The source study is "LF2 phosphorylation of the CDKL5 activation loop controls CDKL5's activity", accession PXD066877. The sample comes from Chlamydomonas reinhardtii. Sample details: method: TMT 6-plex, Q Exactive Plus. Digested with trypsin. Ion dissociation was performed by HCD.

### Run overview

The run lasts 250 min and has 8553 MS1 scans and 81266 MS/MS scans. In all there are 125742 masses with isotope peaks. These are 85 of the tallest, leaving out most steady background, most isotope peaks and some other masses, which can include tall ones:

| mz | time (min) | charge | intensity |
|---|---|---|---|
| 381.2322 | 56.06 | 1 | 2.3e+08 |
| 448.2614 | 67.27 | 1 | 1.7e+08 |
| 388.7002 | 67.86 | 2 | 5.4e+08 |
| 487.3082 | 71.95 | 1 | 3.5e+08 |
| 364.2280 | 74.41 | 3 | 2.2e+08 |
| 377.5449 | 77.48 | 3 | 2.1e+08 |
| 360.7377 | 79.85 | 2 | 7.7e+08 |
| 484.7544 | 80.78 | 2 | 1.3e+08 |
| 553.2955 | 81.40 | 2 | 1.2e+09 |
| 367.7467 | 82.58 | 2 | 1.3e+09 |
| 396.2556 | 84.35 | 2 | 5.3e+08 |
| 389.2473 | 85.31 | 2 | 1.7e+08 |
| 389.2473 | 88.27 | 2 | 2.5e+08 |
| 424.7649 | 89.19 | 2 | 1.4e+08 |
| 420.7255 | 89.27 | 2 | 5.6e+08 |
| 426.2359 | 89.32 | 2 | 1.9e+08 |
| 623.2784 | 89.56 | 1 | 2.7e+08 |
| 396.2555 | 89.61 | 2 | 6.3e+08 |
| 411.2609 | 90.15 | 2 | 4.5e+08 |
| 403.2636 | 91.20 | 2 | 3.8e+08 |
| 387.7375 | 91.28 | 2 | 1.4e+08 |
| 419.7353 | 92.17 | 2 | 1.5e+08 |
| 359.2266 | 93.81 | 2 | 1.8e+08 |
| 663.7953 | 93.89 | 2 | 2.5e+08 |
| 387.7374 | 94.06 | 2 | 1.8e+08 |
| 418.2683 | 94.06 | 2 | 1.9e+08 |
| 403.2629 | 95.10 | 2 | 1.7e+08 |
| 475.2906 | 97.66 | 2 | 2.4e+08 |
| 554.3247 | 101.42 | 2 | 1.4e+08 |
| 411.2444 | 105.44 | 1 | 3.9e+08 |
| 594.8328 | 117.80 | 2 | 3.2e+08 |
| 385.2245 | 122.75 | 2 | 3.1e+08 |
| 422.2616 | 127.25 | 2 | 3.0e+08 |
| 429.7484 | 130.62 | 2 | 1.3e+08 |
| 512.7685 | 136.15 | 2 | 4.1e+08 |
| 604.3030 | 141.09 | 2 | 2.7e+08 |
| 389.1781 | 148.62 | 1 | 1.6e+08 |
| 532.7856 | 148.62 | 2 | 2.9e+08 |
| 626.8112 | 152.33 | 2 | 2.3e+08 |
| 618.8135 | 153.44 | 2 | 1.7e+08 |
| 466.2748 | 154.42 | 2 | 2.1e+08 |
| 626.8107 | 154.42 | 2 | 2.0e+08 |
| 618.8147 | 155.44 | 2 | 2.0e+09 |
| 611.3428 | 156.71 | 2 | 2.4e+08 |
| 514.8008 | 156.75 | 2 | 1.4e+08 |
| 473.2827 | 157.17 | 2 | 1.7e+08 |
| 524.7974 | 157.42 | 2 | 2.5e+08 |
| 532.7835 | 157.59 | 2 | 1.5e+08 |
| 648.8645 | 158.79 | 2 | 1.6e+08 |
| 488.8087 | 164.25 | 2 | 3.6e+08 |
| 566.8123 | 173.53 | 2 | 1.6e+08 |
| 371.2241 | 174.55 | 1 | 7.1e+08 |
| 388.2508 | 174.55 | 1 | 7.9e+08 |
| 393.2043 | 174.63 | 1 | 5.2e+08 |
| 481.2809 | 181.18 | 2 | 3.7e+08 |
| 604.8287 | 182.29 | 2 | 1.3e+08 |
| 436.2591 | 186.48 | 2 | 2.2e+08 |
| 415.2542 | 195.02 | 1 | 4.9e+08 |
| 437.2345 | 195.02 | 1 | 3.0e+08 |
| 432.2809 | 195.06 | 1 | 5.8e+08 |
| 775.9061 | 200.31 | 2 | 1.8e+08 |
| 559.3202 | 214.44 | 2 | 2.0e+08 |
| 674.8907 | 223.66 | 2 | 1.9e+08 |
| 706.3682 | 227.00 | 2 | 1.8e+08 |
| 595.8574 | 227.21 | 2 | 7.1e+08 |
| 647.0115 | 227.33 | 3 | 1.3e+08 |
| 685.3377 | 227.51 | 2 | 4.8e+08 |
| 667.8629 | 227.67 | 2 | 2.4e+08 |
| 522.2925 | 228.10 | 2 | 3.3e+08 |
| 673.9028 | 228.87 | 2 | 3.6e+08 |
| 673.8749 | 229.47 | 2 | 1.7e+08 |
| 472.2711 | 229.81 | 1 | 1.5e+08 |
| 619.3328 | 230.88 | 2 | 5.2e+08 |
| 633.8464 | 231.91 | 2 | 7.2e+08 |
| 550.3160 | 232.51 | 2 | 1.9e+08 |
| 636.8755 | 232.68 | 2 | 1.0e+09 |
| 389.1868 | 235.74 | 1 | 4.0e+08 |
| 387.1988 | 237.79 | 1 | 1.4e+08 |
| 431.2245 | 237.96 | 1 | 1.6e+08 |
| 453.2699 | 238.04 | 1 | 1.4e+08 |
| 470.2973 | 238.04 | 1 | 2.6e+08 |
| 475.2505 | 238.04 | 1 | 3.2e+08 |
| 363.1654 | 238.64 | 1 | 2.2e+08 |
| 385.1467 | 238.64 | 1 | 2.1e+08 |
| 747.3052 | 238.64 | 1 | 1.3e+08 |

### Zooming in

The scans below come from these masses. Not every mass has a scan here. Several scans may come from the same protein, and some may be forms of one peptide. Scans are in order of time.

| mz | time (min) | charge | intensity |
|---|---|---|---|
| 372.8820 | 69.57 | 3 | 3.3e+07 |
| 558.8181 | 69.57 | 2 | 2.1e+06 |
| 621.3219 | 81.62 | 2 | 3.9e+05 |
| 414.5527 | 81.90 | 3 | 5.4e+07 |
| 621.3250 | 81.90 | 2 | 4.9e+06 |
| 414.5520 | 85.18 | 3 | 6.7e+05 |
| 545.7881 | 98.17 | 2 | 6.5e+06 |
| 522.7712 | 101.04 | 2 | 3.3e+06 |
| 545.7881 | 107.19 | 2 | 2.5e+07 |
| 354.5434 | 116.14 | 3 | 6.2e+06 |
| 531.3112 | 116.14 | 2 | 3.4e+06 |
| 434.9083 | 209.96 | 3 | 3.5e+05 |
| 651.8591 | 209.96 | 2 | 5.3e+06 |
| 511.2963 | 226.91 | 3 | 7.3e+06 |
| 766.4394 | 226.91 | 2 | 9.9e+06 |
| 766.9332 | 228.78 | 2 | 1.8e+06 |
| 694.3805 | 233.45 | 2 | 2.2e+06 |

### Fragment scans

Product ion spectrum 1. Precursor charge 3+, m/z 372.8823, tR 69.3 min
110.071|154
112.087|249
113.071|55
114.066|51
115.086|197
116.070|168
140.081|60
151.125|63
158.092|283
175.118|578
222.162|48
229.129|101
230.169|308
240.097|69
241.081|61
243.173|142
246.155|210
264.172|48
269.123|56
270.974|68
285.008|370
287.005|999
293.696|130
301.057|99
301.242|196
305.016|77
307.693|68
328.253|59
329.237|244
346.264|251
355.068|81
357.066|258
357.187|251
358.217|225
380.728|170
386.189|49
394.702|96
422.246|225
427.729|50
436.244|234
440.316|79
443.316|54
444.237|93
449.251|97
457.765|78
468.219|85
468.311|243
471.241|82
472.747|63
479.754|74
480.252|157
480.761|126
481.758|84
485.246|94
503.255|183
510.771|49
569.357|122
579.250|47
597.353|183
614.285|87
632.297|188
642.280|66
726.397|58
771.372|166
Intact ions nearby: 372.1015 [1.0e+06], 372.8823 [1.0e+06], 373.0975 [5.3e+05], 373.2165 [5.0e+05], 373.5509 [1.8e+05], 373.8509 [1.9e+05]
Explained peaks:
175.118 y1 +R
246.155 y2 +A
503.255 y4 +EQ
632.297 y5 +E
394.702 y6^2+ +R
329.237 b1 +(tmt)-V
243.173 b2^2+ +R
307.693 b3^2+ +E
436.244 b5^2+ +EQ
158.092 y1-NH3
229.129 y2-NH3
357.187 y3-NH3
485.246 y4-H2O
614.285 y5-H2O
771.372 y6-NH3
386.189 y6-NH3^2+
468.311 b2-NH3
597.353 b3-NH3
726.397 b4-NH3
427.729 b5-NH3^2+
301.242 a1
112.087 imm R-NH3
230.169 whole tag
Ranking:
1) (tmt)-VREEQAR (0.80)
Source protein: Tektin (CHLREDRAFT_24358, A8J8F6), if the peptide is right

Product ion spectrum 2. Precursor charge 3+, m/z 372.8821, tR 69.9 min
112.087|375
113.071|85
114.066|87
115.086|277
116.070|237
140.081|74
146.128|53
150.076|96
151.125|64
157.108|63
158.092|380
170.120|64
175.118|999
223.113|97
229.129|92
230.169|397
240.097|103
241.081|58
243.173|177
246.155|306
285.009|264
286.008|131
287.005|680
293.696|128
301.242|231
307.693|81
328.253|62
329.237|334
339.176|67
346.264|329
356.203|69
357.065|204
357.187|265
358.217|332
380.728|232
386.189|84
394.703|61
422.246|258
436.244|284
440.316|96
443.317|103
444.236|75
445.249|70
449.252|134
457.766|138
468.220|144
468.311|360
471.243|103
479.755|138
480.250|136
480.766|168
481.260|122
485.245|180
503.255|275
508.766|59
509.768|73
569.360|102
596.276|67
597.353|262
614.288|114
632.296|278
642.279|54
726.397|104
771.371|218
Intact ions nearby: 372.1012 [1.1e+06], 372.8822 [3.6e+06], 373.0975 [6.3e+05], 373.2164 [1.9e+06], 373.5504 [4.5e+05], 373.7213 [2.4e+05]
Explained peaks:
175.118 y1 +R
246.155 y2 +A
503.255 y4 +EQ
632.296 y5 +E
394.703 y6^2+ +R
329.237 b1 +(tmt)-V
243.173 b2^2+ +R
307.693 b3^2+ +E
436.244 b5^2+ +EQ
157.108 y1-H2O
158.092 y1-NH3
229.129 y2-NH3
356.203 y3-H2O
357.187 y3-NH3
485.245 y4-H2O
614.288 y5-H2O
771.371 y6-NH3
386.189 y6-NH3^2+
468.311 b2-NH3
597.353 b3-NH3
726.397 b4-NH3
301.242 a1
112.087 imm R-NH3
230.169 whole tag
Ranking:
1) (tmt)-VREEQAR (0.85)
Source protein: Tektin (CHLREDRAFT_24358, A8J8F6)

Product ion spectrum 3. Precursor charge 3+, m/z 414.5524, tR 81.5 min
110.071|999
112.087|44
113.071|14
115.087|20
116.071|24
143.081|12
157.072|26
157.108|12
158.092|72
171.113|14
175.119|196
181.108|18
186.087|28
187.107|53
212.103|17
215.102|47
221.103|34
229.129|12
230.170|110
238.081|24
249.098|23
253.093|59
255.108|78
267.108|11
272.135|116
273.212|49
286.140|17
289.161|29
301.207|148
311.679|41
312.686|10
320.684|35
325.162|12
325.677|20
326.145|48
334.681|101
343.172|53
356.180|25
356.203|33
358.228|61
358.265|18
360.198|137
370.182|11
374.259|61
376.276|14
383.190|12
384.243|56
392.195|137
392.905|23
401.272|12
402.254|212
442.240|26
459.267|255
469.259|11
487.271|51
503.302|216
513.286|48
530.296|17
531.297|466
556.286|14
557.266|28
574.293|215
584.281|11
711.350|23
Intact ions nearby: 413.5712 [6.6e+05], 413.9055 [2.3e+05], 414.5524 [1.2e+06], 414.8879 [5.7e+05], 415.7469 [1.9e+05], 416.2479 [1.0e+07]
Explained peaks:
175.119 y1 +R
289.161 y2 +N
360.198 y3 +A
459.267 y4 +V
574.293 y5 +D
711.350 y6 +H
356.180 y6^2+
301.207 b1 +(tmt)-A
402.254 b2 +T
531.297 b3 +E
334.681 b4^2+ +H
392.195 b5^2+ +D
157.108 y1-H2O
158.092 y1-NH3
272.135 y2-NH3
343.172 y3-NH3
442.240 y4-NH3
556.286 y5-H2O
557.266 y5-NH3
384.243 b2-H2O
513.286 b3-H2O
325.677 b4-H2O^2+
383.190 b5-H2O^2+
273.212 a1
374.259 a2
503.302 a3
171.113 int VA
186.087 int AN
187.107 int DV-CO
215.102 int DV
249.098 int EH-H2O
253.093 int HD
267.108 int EH
286.140 int DVA
110.071 imm H
112.087 imm R-NH3
230.170 whole tag
Ranking:
1) (tmt)-ATEHDVANR (0.99)
Source protein: Tektin (CHLREDRAFT_24358, A8J8F6)

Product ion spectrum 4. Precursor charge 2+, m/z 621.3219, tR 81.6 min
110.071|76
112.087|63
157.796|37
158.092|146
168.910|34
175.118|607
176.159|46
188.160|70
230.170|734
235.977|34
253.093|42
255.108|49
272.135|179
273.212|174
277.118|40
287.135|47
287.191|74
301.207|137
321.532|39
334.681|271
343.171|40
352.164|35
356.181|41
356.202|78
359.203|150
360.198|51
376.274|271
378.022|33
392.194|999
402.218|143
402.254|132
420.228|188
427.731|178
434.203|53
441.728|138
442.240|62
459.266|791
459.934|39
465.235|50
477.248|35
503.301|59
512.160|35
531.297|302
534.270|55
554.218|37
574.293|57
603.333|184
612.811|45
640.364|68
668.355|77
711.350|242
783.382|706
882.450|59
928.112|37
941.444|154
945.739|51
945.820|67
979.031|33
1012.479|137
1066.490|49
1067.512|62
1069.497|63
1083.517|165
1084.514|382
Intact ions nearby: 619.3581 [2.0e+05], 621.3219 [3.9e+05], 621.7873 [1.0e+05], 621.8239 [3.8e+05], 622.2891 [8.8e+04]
The same neutral mass as scan 3, in a different charge state and at about the same time. Recurring here: that scan's b4^2+, b5^2+, y1, y3, y4, y5, y6 and y6^2+.
Explained peaks:
175.118 y1 +R
360.198 y3 +AN
459.266 y4 +V
574.293 y5 +D
711.350 y6 +H
356.181 y6^2+
941.444 y8 +TE
301.207 b1 +(tmt)-A
402.254 b2 +T
531.297 b3 +E
668.355 b4 +H
334.681 b4^2+
783.382 b5 +D
392.194 b5^2+
882.450 b6 +V
441.728 b6^2+
477.248 b7^2+ +A
534.270 b8^2+ +N
158.092 y1-NH3
272.135 y2-NH3
343.171 y3-NH3
442.240 y4-NH3
273.212 a1
503.301 a3
640.364 a4
612.811 p-NH3^2+
253.093 int HD
110.071 imm H
112.087 imm R-NH3
230.170 whole tag
Ranking:
1) (tmt)-ATEHDVANR (0.90)
Source protein: Tektin (CHLREDRAFT_24358, A8J8F6)

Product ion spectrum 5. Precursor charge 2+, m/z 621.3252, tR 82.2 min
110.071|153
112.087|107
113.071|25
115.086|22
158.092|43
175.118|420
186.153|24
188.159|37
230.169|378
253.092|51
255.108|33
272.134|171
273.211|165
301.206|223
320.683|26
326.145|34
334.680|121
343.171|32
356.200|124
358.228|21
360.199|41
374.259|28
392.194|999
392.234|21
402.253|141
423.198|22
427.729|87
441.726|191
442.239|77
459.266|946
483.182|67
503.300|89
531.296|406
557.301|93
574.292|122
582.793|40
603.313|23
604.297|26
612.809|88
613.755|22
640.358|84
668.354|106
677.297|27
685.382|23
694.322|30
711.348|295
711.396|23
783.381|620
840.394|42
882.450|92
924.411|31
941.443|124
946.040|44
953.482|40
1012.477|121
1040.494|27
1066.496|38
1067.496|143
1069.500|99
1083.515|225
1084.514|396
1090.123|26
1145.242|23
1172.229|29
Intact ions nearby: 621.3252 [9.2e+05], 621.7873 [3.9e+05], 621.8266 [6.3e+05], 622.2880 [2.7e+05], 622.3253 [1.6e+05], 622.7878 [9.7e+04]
Same neutral mass as scan 3, at another charge. Recurring here: that scan's b3, b4^2+, b5^2+, y1, y3, y4, y5 and y6.
Explained peaks:
175.118 y1 +R
360.199 y3 +AN
459.266 y4 +V
574.292 y5 +D
711.348 y6 +H
840.394 y7 +E
941.443 y8 +T
301.206 b1 +(tmt)-A
402.253 b2 +T
531.296 b3 +E
668.354 b4 +H
334.680 b4^2+
783.381 b5 +D
392.194 b5^2+
882.450 b6 +V
441.726 b6^2+
953.482 b7 +A
158.092 y1-NH3
272.134 y2-NH3
343.171 y3-NH3
442.239 y4-NH3
694.322 y6-NH3
924.411 y8-NH3
273.211 a1
374.259 a2
503.300 a3
640.358 a4
612.809 p-NH3^2+
253.092 int HD
423.198 int HDVA
483.182 int TEHD
110.071 imm H
112.087 imm R-NH3
230.169 whole tag
Ranking:
1) (tmt)-ATEHDVANR (0.99)
Source protein: Tektin (CHLREDRAFT_24358, A8J8F6)

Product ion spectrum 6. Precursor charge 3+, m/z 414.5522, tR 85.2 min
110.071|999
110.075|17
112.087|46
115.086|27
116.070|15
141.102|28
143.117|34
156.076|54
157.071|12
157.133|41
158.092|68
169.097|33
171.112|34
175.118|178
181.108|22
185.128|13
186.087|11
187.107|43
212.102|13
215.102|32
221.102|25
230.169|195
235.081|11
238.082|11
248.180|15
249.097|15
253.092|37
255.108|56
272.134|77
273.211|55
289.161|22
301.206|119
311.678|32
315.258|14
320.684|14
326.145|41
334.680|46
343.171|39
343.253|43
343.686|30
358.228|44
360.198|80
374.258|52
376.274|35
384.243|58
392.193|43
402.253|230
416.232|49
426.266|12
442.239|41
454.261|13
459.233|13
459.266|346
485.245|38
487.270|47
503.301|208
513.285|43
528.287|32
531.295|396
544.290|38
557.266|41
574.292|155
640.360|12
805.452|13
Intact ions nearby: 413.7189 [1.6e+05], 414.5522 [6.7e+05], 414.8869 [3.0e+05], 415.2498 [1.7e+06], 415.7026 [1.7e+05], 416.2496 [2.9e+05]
Same precursor as scan 3, but 4 min later. The peaks in common include scan 3's b3, b4^2+, b5^2+, y1, y2, y3, y4 and y5.
Explained peaks:
175.118 y1 +R
289.161 y2 +N
360.198 y3 +A
459.266 y4 +V
574.292 y5 +D
301.206 b1 +(tmt)-A
402.253 b2 +T
531.295 b3 +E
334.680 b4^2+ +H
392.193 b5^2+ +D
158.092 y1-NH3
272.134 y2-NH3
343.171 y3-NH3
442.239 y4-NH3
557.266 y5-NH3
384.243 b2-H2O
513.285 b3-H2O
273.211 a1
374.258 a2
503.301 a3
143.117 int VA-CO
171.112 int VA
186.087 int AN
187.107 int DV-CO
215.102 int DV
253.092 int HD
110.071 imm H
112.087 imm R-NH3
230.169 whole tag
Ranking:
1) (tmt)-ATEHDVANR (0.99)
Source protein: Tektin (CHLREDRAFT_24358, A8J8F6)

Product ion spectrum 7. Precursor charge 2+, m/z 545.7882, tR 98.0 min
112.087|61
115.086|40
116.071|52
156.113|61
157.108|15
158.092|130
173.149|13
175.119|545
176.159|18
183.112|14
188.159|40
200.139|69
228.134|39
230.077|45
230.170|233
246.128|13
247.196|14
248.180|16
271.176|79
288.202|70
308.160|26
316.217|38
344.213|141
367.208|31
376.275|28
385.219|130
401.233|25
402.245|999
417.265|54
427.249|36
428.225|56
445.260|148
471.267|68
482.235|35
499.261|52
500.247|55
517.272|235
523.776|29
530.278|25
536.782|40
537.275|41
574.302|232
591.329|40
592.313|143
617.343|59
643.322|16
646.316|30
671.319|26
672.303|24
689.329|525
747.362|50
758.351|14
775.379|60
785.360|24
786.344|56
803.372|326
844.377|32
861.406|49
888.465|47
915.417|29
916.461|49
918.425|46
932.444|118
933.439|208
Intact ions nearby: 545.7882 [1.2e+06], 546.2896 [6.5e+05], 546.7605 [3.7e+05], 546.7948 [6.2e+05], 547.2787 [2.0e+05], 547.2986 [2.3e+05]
Explained peaks:
175.119 y1 +R
288.202 y2 +L
402.245 y3 +N
517.272 y4 +D
646.316 y5 +E
747.362 y6 +T
344.213 b1 +(tmt)-N
445.260 b2 +T
574.302 b3 +E
689.329 b4 +D
803.372 b5 +N
916.461 b6 +L
157.108 y1-H2O
158.092 y1-NH3
271.176 y2-NH3
385.219 y3-NH3
499.261 y4-H2O
500.247 y4-NH3
427.249 b2-H2O
671.319 b4-H2O
672.303 b4-NH3
785.360 b5-H2O
786.344 b5-NH3
316.217 a1
417.265 a2
775.379 a5
888.465 a6
536.782 p-H2O^2+
537.275 p-NH3^2+
200.139 int NL-CO
228.134 int NL
230.077 int DN
112.087 imm R-NH3
230.170 whole tag
Ranking:
1) (tmt)-NTEDNLR (0.99)
Source protein: Tektin (CHLREDRAFT_24358, A8J8F6)

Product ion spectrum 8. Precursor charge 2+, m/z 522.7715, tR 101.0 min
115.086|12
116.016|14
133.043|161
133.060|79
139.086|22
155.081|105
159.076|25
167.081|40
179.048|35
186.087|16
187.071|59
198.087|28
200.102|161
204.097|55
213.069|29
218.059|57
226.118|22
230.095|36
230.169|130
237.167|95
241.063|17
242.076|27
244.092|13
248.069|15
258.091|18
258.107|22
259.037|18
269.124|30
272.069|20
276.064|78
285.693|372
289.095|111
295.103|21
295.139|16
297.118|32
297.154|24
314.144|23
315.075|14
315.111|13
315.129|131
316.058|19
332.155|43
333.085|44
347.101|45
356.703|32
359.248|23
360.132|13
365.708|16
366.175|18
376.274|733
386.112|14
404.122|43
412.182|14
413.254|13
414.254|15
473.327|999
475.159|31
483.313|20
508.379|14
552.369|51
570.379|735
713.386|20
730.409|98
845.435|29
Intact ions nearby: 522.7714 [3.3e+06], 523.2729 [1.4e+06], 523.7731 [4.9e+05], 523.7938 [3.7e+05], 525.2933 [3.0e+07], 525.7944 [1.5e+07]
Explained peaks:
376.274 y1 +K(tmt)
473.327 y2 +P
570.379 y3 +P
730.409 y4 +C(cam)
365.708 y4^2+
845.435 y5 +D
200.102 b3 +GAA
315.129 b4 +D
475.159 b5 +C(cam)
359.248 y1-NH3
552.369 y3-H2O
713.386 y4-NH3
297.118 b4-H2O
159.076 int AD-CO
187.071 int AD
230.095 int C(cam)P-CO
248.069 int DC(cam)-CO
258.091 int C(cam)P
258.107 int AAD
276.064 int DC(cam)
347.101 int ADC(cam)
133.043 imm C(cam)
230.169 whole tag
Ranking:
1) GAADC(cam)PPK(tmt) (0.98)
Source protein: Tektin (CHLREDRAFT_24358, A8J8F6)

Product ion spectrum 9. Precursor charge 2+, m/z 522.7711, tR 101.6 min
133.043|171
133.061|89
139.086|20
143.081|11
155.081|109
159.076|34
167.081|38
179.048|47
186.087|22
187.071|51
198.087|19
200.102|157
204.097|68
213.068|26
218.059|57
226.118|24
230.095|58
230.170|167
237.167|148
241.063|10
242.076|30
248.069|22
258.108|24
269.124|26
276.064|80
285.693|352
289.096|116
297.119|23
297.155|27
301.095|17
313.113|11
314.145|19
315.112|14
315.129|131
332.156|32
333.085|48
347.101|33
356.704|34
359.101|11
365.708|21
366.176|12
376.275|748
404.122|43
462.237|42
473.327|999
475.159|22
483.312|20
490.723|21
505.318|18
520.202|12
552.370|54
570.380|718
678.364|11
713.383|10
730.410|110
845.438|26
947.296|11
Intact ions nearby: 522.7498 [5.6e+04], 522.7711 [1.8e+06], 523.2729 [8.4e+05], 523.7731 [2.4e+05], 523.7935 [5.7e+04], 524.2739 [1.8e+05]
Same precursor as scan 8. The peaks in common include scan 8's b4, b5, y1, y2, y3, y4, y4^2+ and y5.
Explained peaks:
376.275 y1 +K(tmt)
473.327 y2 +P
570.380 y3 +P
730.410 y4 +C(cam)
365.708 y4^2+
845.438 y5 +D
200.102 b3 +GAA
315.129 b4 +D
475.159 b5 +C(cam)
552.370 y3-H2O
713.383 y4-NH3
297.119 b4-H2O
143.081 int AA
159.076 int AD-CO
187.071 int AD
248.069 int DC(cam)-CO
258.108 int AAD
276.064 int DC(cam)
347.101 int ADC(cam)
133.043 imm C(cam)
230.170 whole tag
Ranking:
1) GAADC(cam)PPK(tmt) (0.98)
Source protein: Tektin (CHLREDRAFT_24358, A8J8F6)

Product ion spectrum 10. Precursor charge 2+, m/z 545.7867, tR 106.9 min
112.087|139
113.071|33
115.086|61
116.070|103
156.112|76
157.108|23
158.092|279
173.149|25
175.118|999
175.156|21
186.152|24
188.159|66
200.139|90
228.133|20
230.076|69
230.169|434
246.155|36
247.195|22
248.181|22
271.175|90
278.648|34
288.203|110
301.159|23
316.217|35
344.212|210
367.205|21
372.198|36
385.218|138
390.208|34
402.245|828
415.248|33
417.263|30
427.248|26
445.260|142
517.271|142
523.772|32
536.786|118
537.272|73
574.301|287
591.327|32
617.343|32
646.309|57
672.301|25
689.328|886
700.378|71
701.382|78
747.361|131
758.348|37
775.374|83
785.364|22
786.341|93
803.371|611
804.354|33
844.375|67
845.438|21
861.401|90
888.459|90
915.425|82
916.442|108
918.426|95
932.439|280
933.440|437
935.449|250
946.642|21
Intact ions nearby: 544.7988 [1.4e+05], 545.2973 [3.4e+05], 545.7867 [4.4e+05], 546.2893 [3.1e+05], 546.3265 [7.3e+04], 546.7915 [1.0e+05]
Same precursor as scan 7, but 9 min later. The peaks in common include that scan's b4, b5, y1, y2, y3, y4, y5 and y6.
Explained peaks:
175.118 y1 +R
288.203 y2 +L
402.245 y3 +N
517.271 y4 +D
646.309 y5 +E
747.361 y6 +T
344.212 b1 +(tmt)-N
445.260 b2 +T
574.301 b3 +E
689.328 b4 +D
803.371 b5 +N
157.108 y1-H2O
158.092 y1-NH3
271.175 y2-NH3
385.218 y3-NH3
427.248 b2-H2O
672.301 b4-NH3
785.364 b5-H2O
786.341 b5-NH3
316.217 a1
417.263 a2
775.374 a5
536.786 p-H2O^2+
537.272 p-NH3^2+
200.139 int NL-CO
228.133 int NL
230.076 int DN
112.087 imm R-NH3
230.169 whole tag
Ranking:
1) (tmt)-NTEDNLR (0.99)
Source protein: Tektin (CHLREDRAFT_24358, A8J8F6)

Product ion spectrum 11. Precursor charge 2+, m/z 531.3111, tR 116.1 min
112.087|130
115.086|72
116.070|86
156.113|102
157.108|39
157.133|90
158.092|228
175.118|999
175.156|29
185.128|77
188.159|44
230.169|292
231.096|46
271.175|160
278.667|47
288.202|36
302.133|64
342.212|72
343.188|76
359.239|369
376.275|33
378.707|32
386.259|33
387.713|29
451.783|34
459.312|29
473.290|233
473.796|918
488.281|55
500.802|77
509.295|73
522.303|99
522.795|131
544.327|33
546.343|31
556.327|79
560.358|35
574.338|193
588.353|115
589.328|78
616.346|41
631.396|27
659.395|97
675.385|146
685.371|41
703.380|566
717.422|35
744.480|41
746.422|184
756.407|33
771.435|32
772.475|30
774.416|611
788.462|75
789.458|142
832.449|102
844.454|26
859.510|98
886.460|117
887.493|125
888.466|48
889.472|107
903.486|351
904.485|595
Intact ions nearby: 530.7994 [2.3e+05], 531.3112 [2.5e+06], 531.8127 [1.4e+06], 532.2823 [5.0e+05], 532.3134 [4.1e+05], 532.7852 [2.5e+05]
Explained peaks:
175.118 y1 +R
288.202 y2 +L
359.239 y3 +A
488.281 y4 +E
589.328 y5 +T
473.796 y6^2+ +K(tmt)
473.290 b2 +DK(tmt)
574.338 b3 +T
703.380 b4 +E
774.416 b5 +A
387.713 b5^2+
887.493 b6 +L
157.108 y1-H2O
158.092 y1-NH3
271.175 y2-NH3
342.212 y3-NH3
556.327 b3-H2O
685.371 b4-H2O
343.188 b4-H2O^2+
756.407 b5-H2O
378.707 b5-H2O^2+
546.343 a3
675.385 a4
746.422 a5
859.510 a6
522.303 p-H2O^2+
522.795 p-NH3^2+
157.133 int AL-CO
185.128 int AL
231.096 int TE
302.133 int TEA
459.312 int K(tmt)T
588.353 int K(tmt)TE
659.395 int K(tmt)TEA
112.087 imm R-NH3
230.169 whole tag
Ranking:
1) DK(tmt)TEALR (0.99)
Source protein: Tektin (CHLREDRAFT_24358, A8J8F6)

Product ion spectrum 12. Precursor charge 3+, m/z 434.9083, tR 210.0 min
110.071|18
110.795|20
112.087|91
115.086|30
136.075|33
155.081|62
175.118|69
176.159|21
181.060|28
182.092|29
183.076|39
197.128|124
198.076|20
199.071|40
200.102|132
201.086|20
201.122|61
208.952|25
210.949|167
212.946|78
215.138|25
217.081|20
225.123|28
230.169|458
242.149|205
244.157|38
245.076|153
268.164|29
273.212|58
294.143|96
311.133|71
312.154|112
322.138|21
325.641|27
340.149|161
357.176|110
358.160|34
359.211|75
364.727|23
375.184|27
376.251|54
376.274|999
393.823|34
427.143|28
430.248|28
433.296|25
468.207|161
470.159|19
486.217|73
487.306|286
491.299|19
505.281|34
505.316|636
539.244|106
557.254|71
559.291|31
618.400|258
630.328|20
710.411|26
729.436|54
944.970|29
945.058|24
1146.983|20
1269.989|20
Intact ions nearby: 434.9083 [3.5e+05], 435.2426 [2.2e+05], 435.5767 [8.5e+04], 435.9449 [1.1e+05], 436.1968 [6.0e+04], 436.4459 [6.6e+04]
Explained peaks:
376.274 y1 +K(tmt)
505.316 y2 +E
618.400 y3 +L
245.076 b2 +ED
358.160 b3 +L
486.217 b4 +Q
557.254 b5 +A
487.306 y2-H2O
244.157 y2-H2O^2+
729.436 y4-NH3
364.727 y4-H2O^2+
340.149 b3-H2O
468.207 b4-H2O
539.244 b5-H2O
217.081 a2
200.102 int QA
242.149 int LQ
357.176 int DLQ
230.169 whole tag
Ranking:
1) EDLQAQLEK(tmt) (0.99)
Source protein: Tektin (CHLREDRAFT_24358, A8J8F6)

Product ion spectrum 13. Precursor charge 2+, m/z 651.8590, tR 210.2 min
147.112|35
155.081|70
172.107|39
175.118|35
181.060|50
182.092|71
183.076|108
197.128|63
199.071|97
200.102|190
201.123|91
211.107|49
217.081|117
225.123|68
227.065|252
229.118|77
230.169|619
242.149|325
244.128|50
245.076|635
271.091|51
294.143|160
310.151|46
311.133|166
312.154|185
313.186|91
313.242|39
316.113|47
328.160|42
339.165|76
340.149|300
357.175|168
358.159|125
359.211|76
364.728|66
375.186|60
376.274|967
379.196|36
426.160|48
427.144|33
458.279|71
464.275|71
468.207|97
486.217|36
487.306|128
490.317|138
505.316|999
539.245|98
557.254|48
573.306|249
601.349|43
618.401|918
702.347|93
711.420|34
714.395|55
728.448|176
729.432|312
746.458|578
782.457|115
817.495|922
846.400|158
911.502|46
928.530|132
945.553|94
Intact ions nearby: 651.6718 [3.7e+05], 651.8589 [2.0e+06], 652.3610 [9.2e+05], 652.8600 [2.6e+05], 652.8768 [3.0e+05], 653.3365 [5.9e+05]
Same neutral mass as scan 12, at another charge and at about the same time. Recurring here: that scan's b2, b3, b4, b5, y1, y2 and y3.
Explained peaks:
376.274 y1 +K(tmt)
505.316 y2 +E
618.401 y3 +L
746.458 y4 +Q
817.495 y5 +A
945.553 y6 +Q
245.076 b2 +ED
358.159 b3 +L
486.217 b4 +Q
557.254 b5 +A
487.306 y2-H2O
728.448 y4-H2O
729.432 y4-NH3
364.728 y4-H2O^2+
928.530 y6-NH3
464.275 y6-H2O^2+
227.065 b2-H2O
340.149 b3-H2O
468.207 b4-H2O
539.245 b5-H2O
217.081 a2
172.107 int QA-CO
200.102 int QA
201.123 int DL-CO
229.118 int DL
242.149 int LQ
313.186 int LQA
328.160 int QAQ
357.175 int DLQ
230.169 whole tag
Ranking:
1) EDLQAQLEK(tmt) (0.99)
Source protein: Tektin (CHLREDRAFT_24358, A8J8F6)

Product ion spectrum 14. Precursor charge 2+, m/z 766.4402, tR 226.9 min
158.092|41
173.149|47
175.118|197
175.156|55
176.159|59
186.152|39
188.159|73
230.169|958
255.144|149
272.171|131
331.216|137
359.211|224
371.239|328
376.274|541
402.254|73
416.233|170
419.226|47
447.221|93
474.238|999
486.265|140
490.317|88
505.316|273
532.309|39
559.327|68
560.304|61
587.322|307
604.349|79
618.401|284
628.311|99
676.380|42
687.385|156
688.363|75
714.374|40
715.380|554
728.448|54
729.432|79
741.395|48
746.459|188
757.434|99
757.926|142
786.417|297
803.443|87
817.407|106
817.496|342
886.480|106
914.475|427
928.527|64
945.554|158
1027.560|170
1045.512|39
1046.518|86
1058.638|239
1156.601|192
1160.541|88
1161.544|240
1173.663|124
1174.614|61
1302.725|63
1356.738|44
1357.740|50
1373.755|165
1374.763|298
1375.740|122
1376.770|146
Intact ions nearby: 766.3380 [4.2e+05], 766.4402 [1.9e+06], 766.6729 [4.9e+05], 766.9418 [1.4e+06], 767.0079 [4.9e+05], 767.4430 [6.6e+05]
Against scan 13, this peptide measures about 229.16 Da heavier. The peaks in common include scan 13's y1, y2, y3, y4, y5 and y6. Shifted by that mass: scan 13's b2 to 474.238, b3 to 587.322, b4 to 715.380, b5 to 786.417.
Explained peaks:
376.274 y1 +K(tmt)
505.316 y2 +E
618.401 y3 +L
746.459 y4 +Q
817.496 y5 +A
945.554 y6 +Q
1058.638 y7 +L
1173.663 y8 +D
359.211 b1 +(tmt)-E
474.238 b2 +D
587.322 b3 +L
715.380 b4 +Q
786.417 b5 +A
914.475 b6 +Q
1027.560 b7 +L
1156.601 b8 +E
728.448 y4-H2O
729.432 y4-NH3
928.527 y6-NH3
331.216 a1
559.327 a3
687.385 a4
886.480 a6
757.434 p-H2O^2+
757.926 p-NH3^2+
230.169 whole tag
Ranking:
1) (tmt)-EDLQAQLEK(tmt) (0.99)
Source protein: Tektin (CHLREDRAFT_24358, A8J8F6)
Looks chimeric with: (tmt)-GC(cam)LQEIDDVPR (2+), giving y1 175.118, y2 272.171, y3 371.239, b2 447.221, y4 486.265, b3 560.304, b4 688.363, y6 714.374, b5 817.407, b7 1045.512, b8 1160.541

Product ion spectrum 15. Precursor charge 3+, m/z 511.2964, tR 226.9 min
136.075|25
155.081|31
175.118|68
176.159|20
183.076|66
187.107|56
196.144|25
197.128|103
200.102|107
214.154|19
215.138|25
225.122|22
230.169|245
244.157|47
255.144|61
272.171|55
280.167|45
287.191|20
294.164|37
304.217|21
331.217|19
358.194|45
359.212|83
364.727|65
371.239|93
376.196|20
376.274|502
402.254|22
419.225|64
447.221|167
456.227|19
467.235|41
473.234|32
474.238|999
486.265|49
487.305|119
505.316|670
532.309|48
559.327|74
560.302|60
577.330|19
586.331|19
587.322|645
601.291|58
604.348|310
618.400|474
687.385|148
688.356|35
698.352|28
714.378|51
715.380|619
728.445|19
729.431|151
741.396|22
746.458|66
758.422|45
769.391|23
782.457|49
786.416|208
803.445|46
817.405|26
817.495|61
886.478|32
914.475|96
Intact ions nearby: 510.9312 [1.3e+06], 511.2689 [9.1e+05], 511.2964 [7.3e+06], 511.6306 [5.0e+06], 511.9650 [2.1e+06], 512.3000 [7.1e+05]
The same neutral mass as scan 14, at another charge and at about the same time. Recurring here: scan 14's b4, b5, b6, y1, y2, y3, y4 and y5.
Explained peaks:
376.274 y1 +K(tmt)
505.316 y2 +E
618.400 y3 +L
746.458 y4 +Q
817.495 y5 +A
359.212 b1 +(tmt)-E
474.238 b2 +D
587.322 b3 +L
715.380 b4 +Q
786.416 b5 +A
914.475 b6 +Q
487.305 y2-H2O
244.157 y2-H2O^2+
728.445 y4-H2O
729.431 y4-NH3
364.727 y4-H2O^2+
456.227 b2-H2O
698.352 b4-NH3
769.391 b5-NH3
331.217 a1
559.327 a3
687.385 a4
758.422 a5
886.478 a6
200.102 int QA
230.169 whole tag
Ranking:
1) (tmt)-EDLQAQLEK(tmt) (0.99)
Source protein: Tektin (CHLREDRAFT_24358, A8J8F6)
Looks chimeric with: (tmt)-GC(cam)LQEIDDVPR (3+), giving y1 175.118, y2 272.171, y3 371.239, b2 447.221, y4 486.265, b3 560.302, y5 601.291, y6 714.378, b5 817.405

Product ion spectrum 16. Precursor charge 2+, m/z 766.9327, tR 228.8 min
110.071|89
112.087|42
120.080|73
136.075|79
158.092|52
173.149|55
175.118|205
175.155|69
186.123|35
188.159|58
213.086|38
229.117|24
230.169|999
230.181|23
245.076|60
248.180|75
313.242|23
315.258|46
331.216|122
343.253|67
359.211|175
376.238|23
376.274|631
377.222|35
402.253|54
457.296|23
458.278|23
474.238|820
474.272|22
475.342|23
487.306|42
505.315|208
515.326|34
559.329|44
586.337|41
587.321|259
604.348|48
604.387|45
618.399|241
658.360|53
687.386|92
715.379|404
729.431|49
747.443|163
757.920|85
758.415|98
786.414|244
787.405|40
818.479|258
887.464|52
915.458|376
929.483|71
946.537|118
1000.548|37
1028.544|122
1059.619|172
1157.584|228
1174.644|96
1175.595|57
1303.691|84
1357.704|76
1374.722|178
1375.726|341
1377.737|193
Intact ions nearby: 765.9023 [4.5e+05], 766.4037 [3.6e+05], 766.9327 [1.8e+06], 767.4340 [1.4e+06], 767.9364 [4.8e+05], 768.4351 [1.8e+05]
Relative to scan 15, the neutral mass is about 0.98 Da heavier. The peaks in common include that scan's b1, b2, b3, b4, b5, y1, y2 and y3. Moved by the same mass: that scan's b6 to 915.458, y4 to 747.443, y5 to 818.479.
Explained peaks:
376.274 y1 +K(tmt)
505.315 y2 +E
618.399 y3 +L
747.443 y4 +Q(deam)
818.479 y5 +A
946.537 y6 +Q
1059.619 y7 +L
1174.644 y8 +D
359.211 b1 +(tmt)-E
474.238 b2 +D
587.321 b3 +L
715.379 b4 +Q
786.414 b5 +A
915.458 b6 +Q(deam)
1028.544 b7 +L
1157.584 b8 +E
487.306 y2-H2O
729.431 y4-H2O
331.216 a1
559.329 a3
687.386 a4
887.464 a6
1000.548 a7
757.920 p-H2O^2+
758.415 p-NH3^2+
229.117 int DL
230.169 whole tag
Ranking:
1) (tmt)-EDLQAQ(deam)LEK(tmt) (0.99)
Source protein: Tektin (CHLREDRAFT_24358, A8J8F6)

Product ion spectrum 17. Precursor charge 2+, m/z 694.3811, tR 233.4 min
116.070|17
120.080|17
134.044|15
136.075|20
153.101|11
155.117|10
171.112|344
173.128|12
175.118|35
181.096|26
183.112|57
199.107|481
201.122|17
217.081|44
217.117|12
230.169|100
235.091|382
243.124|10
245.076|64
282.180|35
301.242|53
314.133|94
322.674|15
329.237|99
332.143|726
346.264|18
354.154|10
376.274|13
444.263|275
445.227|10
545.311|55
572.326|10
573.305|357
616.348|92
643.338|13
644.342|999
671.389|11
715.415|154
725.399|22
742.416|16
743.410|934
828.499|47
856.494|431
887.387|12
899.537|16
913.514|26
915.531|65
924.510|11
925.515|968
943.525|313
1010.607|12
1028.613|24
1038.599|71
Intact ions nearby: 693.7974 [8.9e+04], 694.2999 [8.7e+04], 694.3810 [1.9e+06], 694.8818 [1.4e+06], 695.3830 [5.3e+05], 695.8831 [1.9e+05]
Explained peaks:
134.044 y1 +D
235.091 y2 +T
332.143 y3 +P
445.227 y4 +I
329.237 b1 +(tmt)-V
444.263 b2 +D
573.305 b3 +E
644.342 b4 +A
743.410 b5 +V
856.494 b6 +L
943.525 b7 +S
217.081 y2-H2O
314.133 y3-H2O
725.399 b5-H2O
925.515 b7-H2O
1038.599 b8-H2O
301.242 a1
545.311 a3
616.348 a4
715.415 a5
828.499 a6
915.531 a7
171.112 int AV
173.128 int LS-CO
181.096 int PT-H2O
183.112 int LS-H2O
199.107 int PT
201.122 int LS
245.076 int DE
230.169 whole tag
Ranking:
1) (tmt)-VDEAVLSIPTD (0.99)
Source protein: Tektin (CHLREDRAFT_24358, A8J8F6)

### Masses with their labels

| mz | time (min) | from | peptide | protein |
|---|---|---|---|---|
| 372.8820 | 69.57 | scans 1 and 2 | (tmt)-VREEQAR | CHLREDRAFT_24358 |
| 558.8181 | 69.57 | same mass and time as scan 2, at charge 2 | (tmt)-VREEQAR | CHLREDRAFT_24358 |
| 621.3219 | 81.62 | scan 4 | (tmt)-ATEHDVANR | CHLREDRAFT_24358 |
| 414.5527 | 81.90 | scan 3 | (tmt)-ATEHDVANR | CHLREDRAFT_24358 |
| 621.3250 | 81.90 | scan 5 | (tmt)-ATEHDVANR | CHLREDRAFT_24358 |
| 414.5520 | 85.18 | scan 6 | (tmt)-ATEHDVANR | CHLREDRAFT_24358 |
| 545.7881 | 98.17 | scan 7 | (tmt)-NTEDNLR | CHLREDRAFT_24358 |
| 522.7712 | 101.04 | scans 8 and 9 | GAADC(cam)PPK(tmt) | CHLREDRAFT_24358 |
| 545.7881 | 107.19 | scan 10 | (tmt)-NTEDNLR | CHLREDRAFT_24358 |
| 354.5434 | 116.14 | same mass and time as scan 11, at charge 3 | DK(tmt)TEALR | CHLREDRAFT_24358 |
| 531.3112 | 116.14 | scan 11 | DK(tmt)TEALR | CHLREDRAFT_24358 |
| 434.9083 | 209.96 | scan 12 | EDLQAQLEK(tmt) | CHLREDRAFT_24358 |
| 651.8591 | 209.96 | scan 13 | EDLQAQLEK(tmt) | CHLREDRAFT_24358 |
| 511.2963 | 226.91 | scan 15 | (tmt)-EDLQAQLEK(tmt) | CHLREDRAFT_24358 |
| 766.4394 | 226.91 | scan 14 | (tmt)-EDLQAQLEK(tmt) | CHLREDRAFT_24358 |
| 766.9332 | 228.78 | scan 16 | (tmt)-EDLQAQ(deam)LEK(tmt) | CHLREDRAFT_24358 |
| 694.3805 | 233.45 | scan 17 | (tmt)-VDEAVLSIPTD | CHLREDRAFT_24358 |

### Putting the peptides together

- Scans 2, 3, 4, 5, 6, 7, 8, 9, 10, 11, 12, 13, 14, 15, 16 and 17: 7 peptides of Tektin (CHLREDRAFT_24358, A8J8F6). These scans cover residues 197-214, 228-235, 243-249, 274-282 and 299-314 of its 482 residues. Scan 1 may belong here too.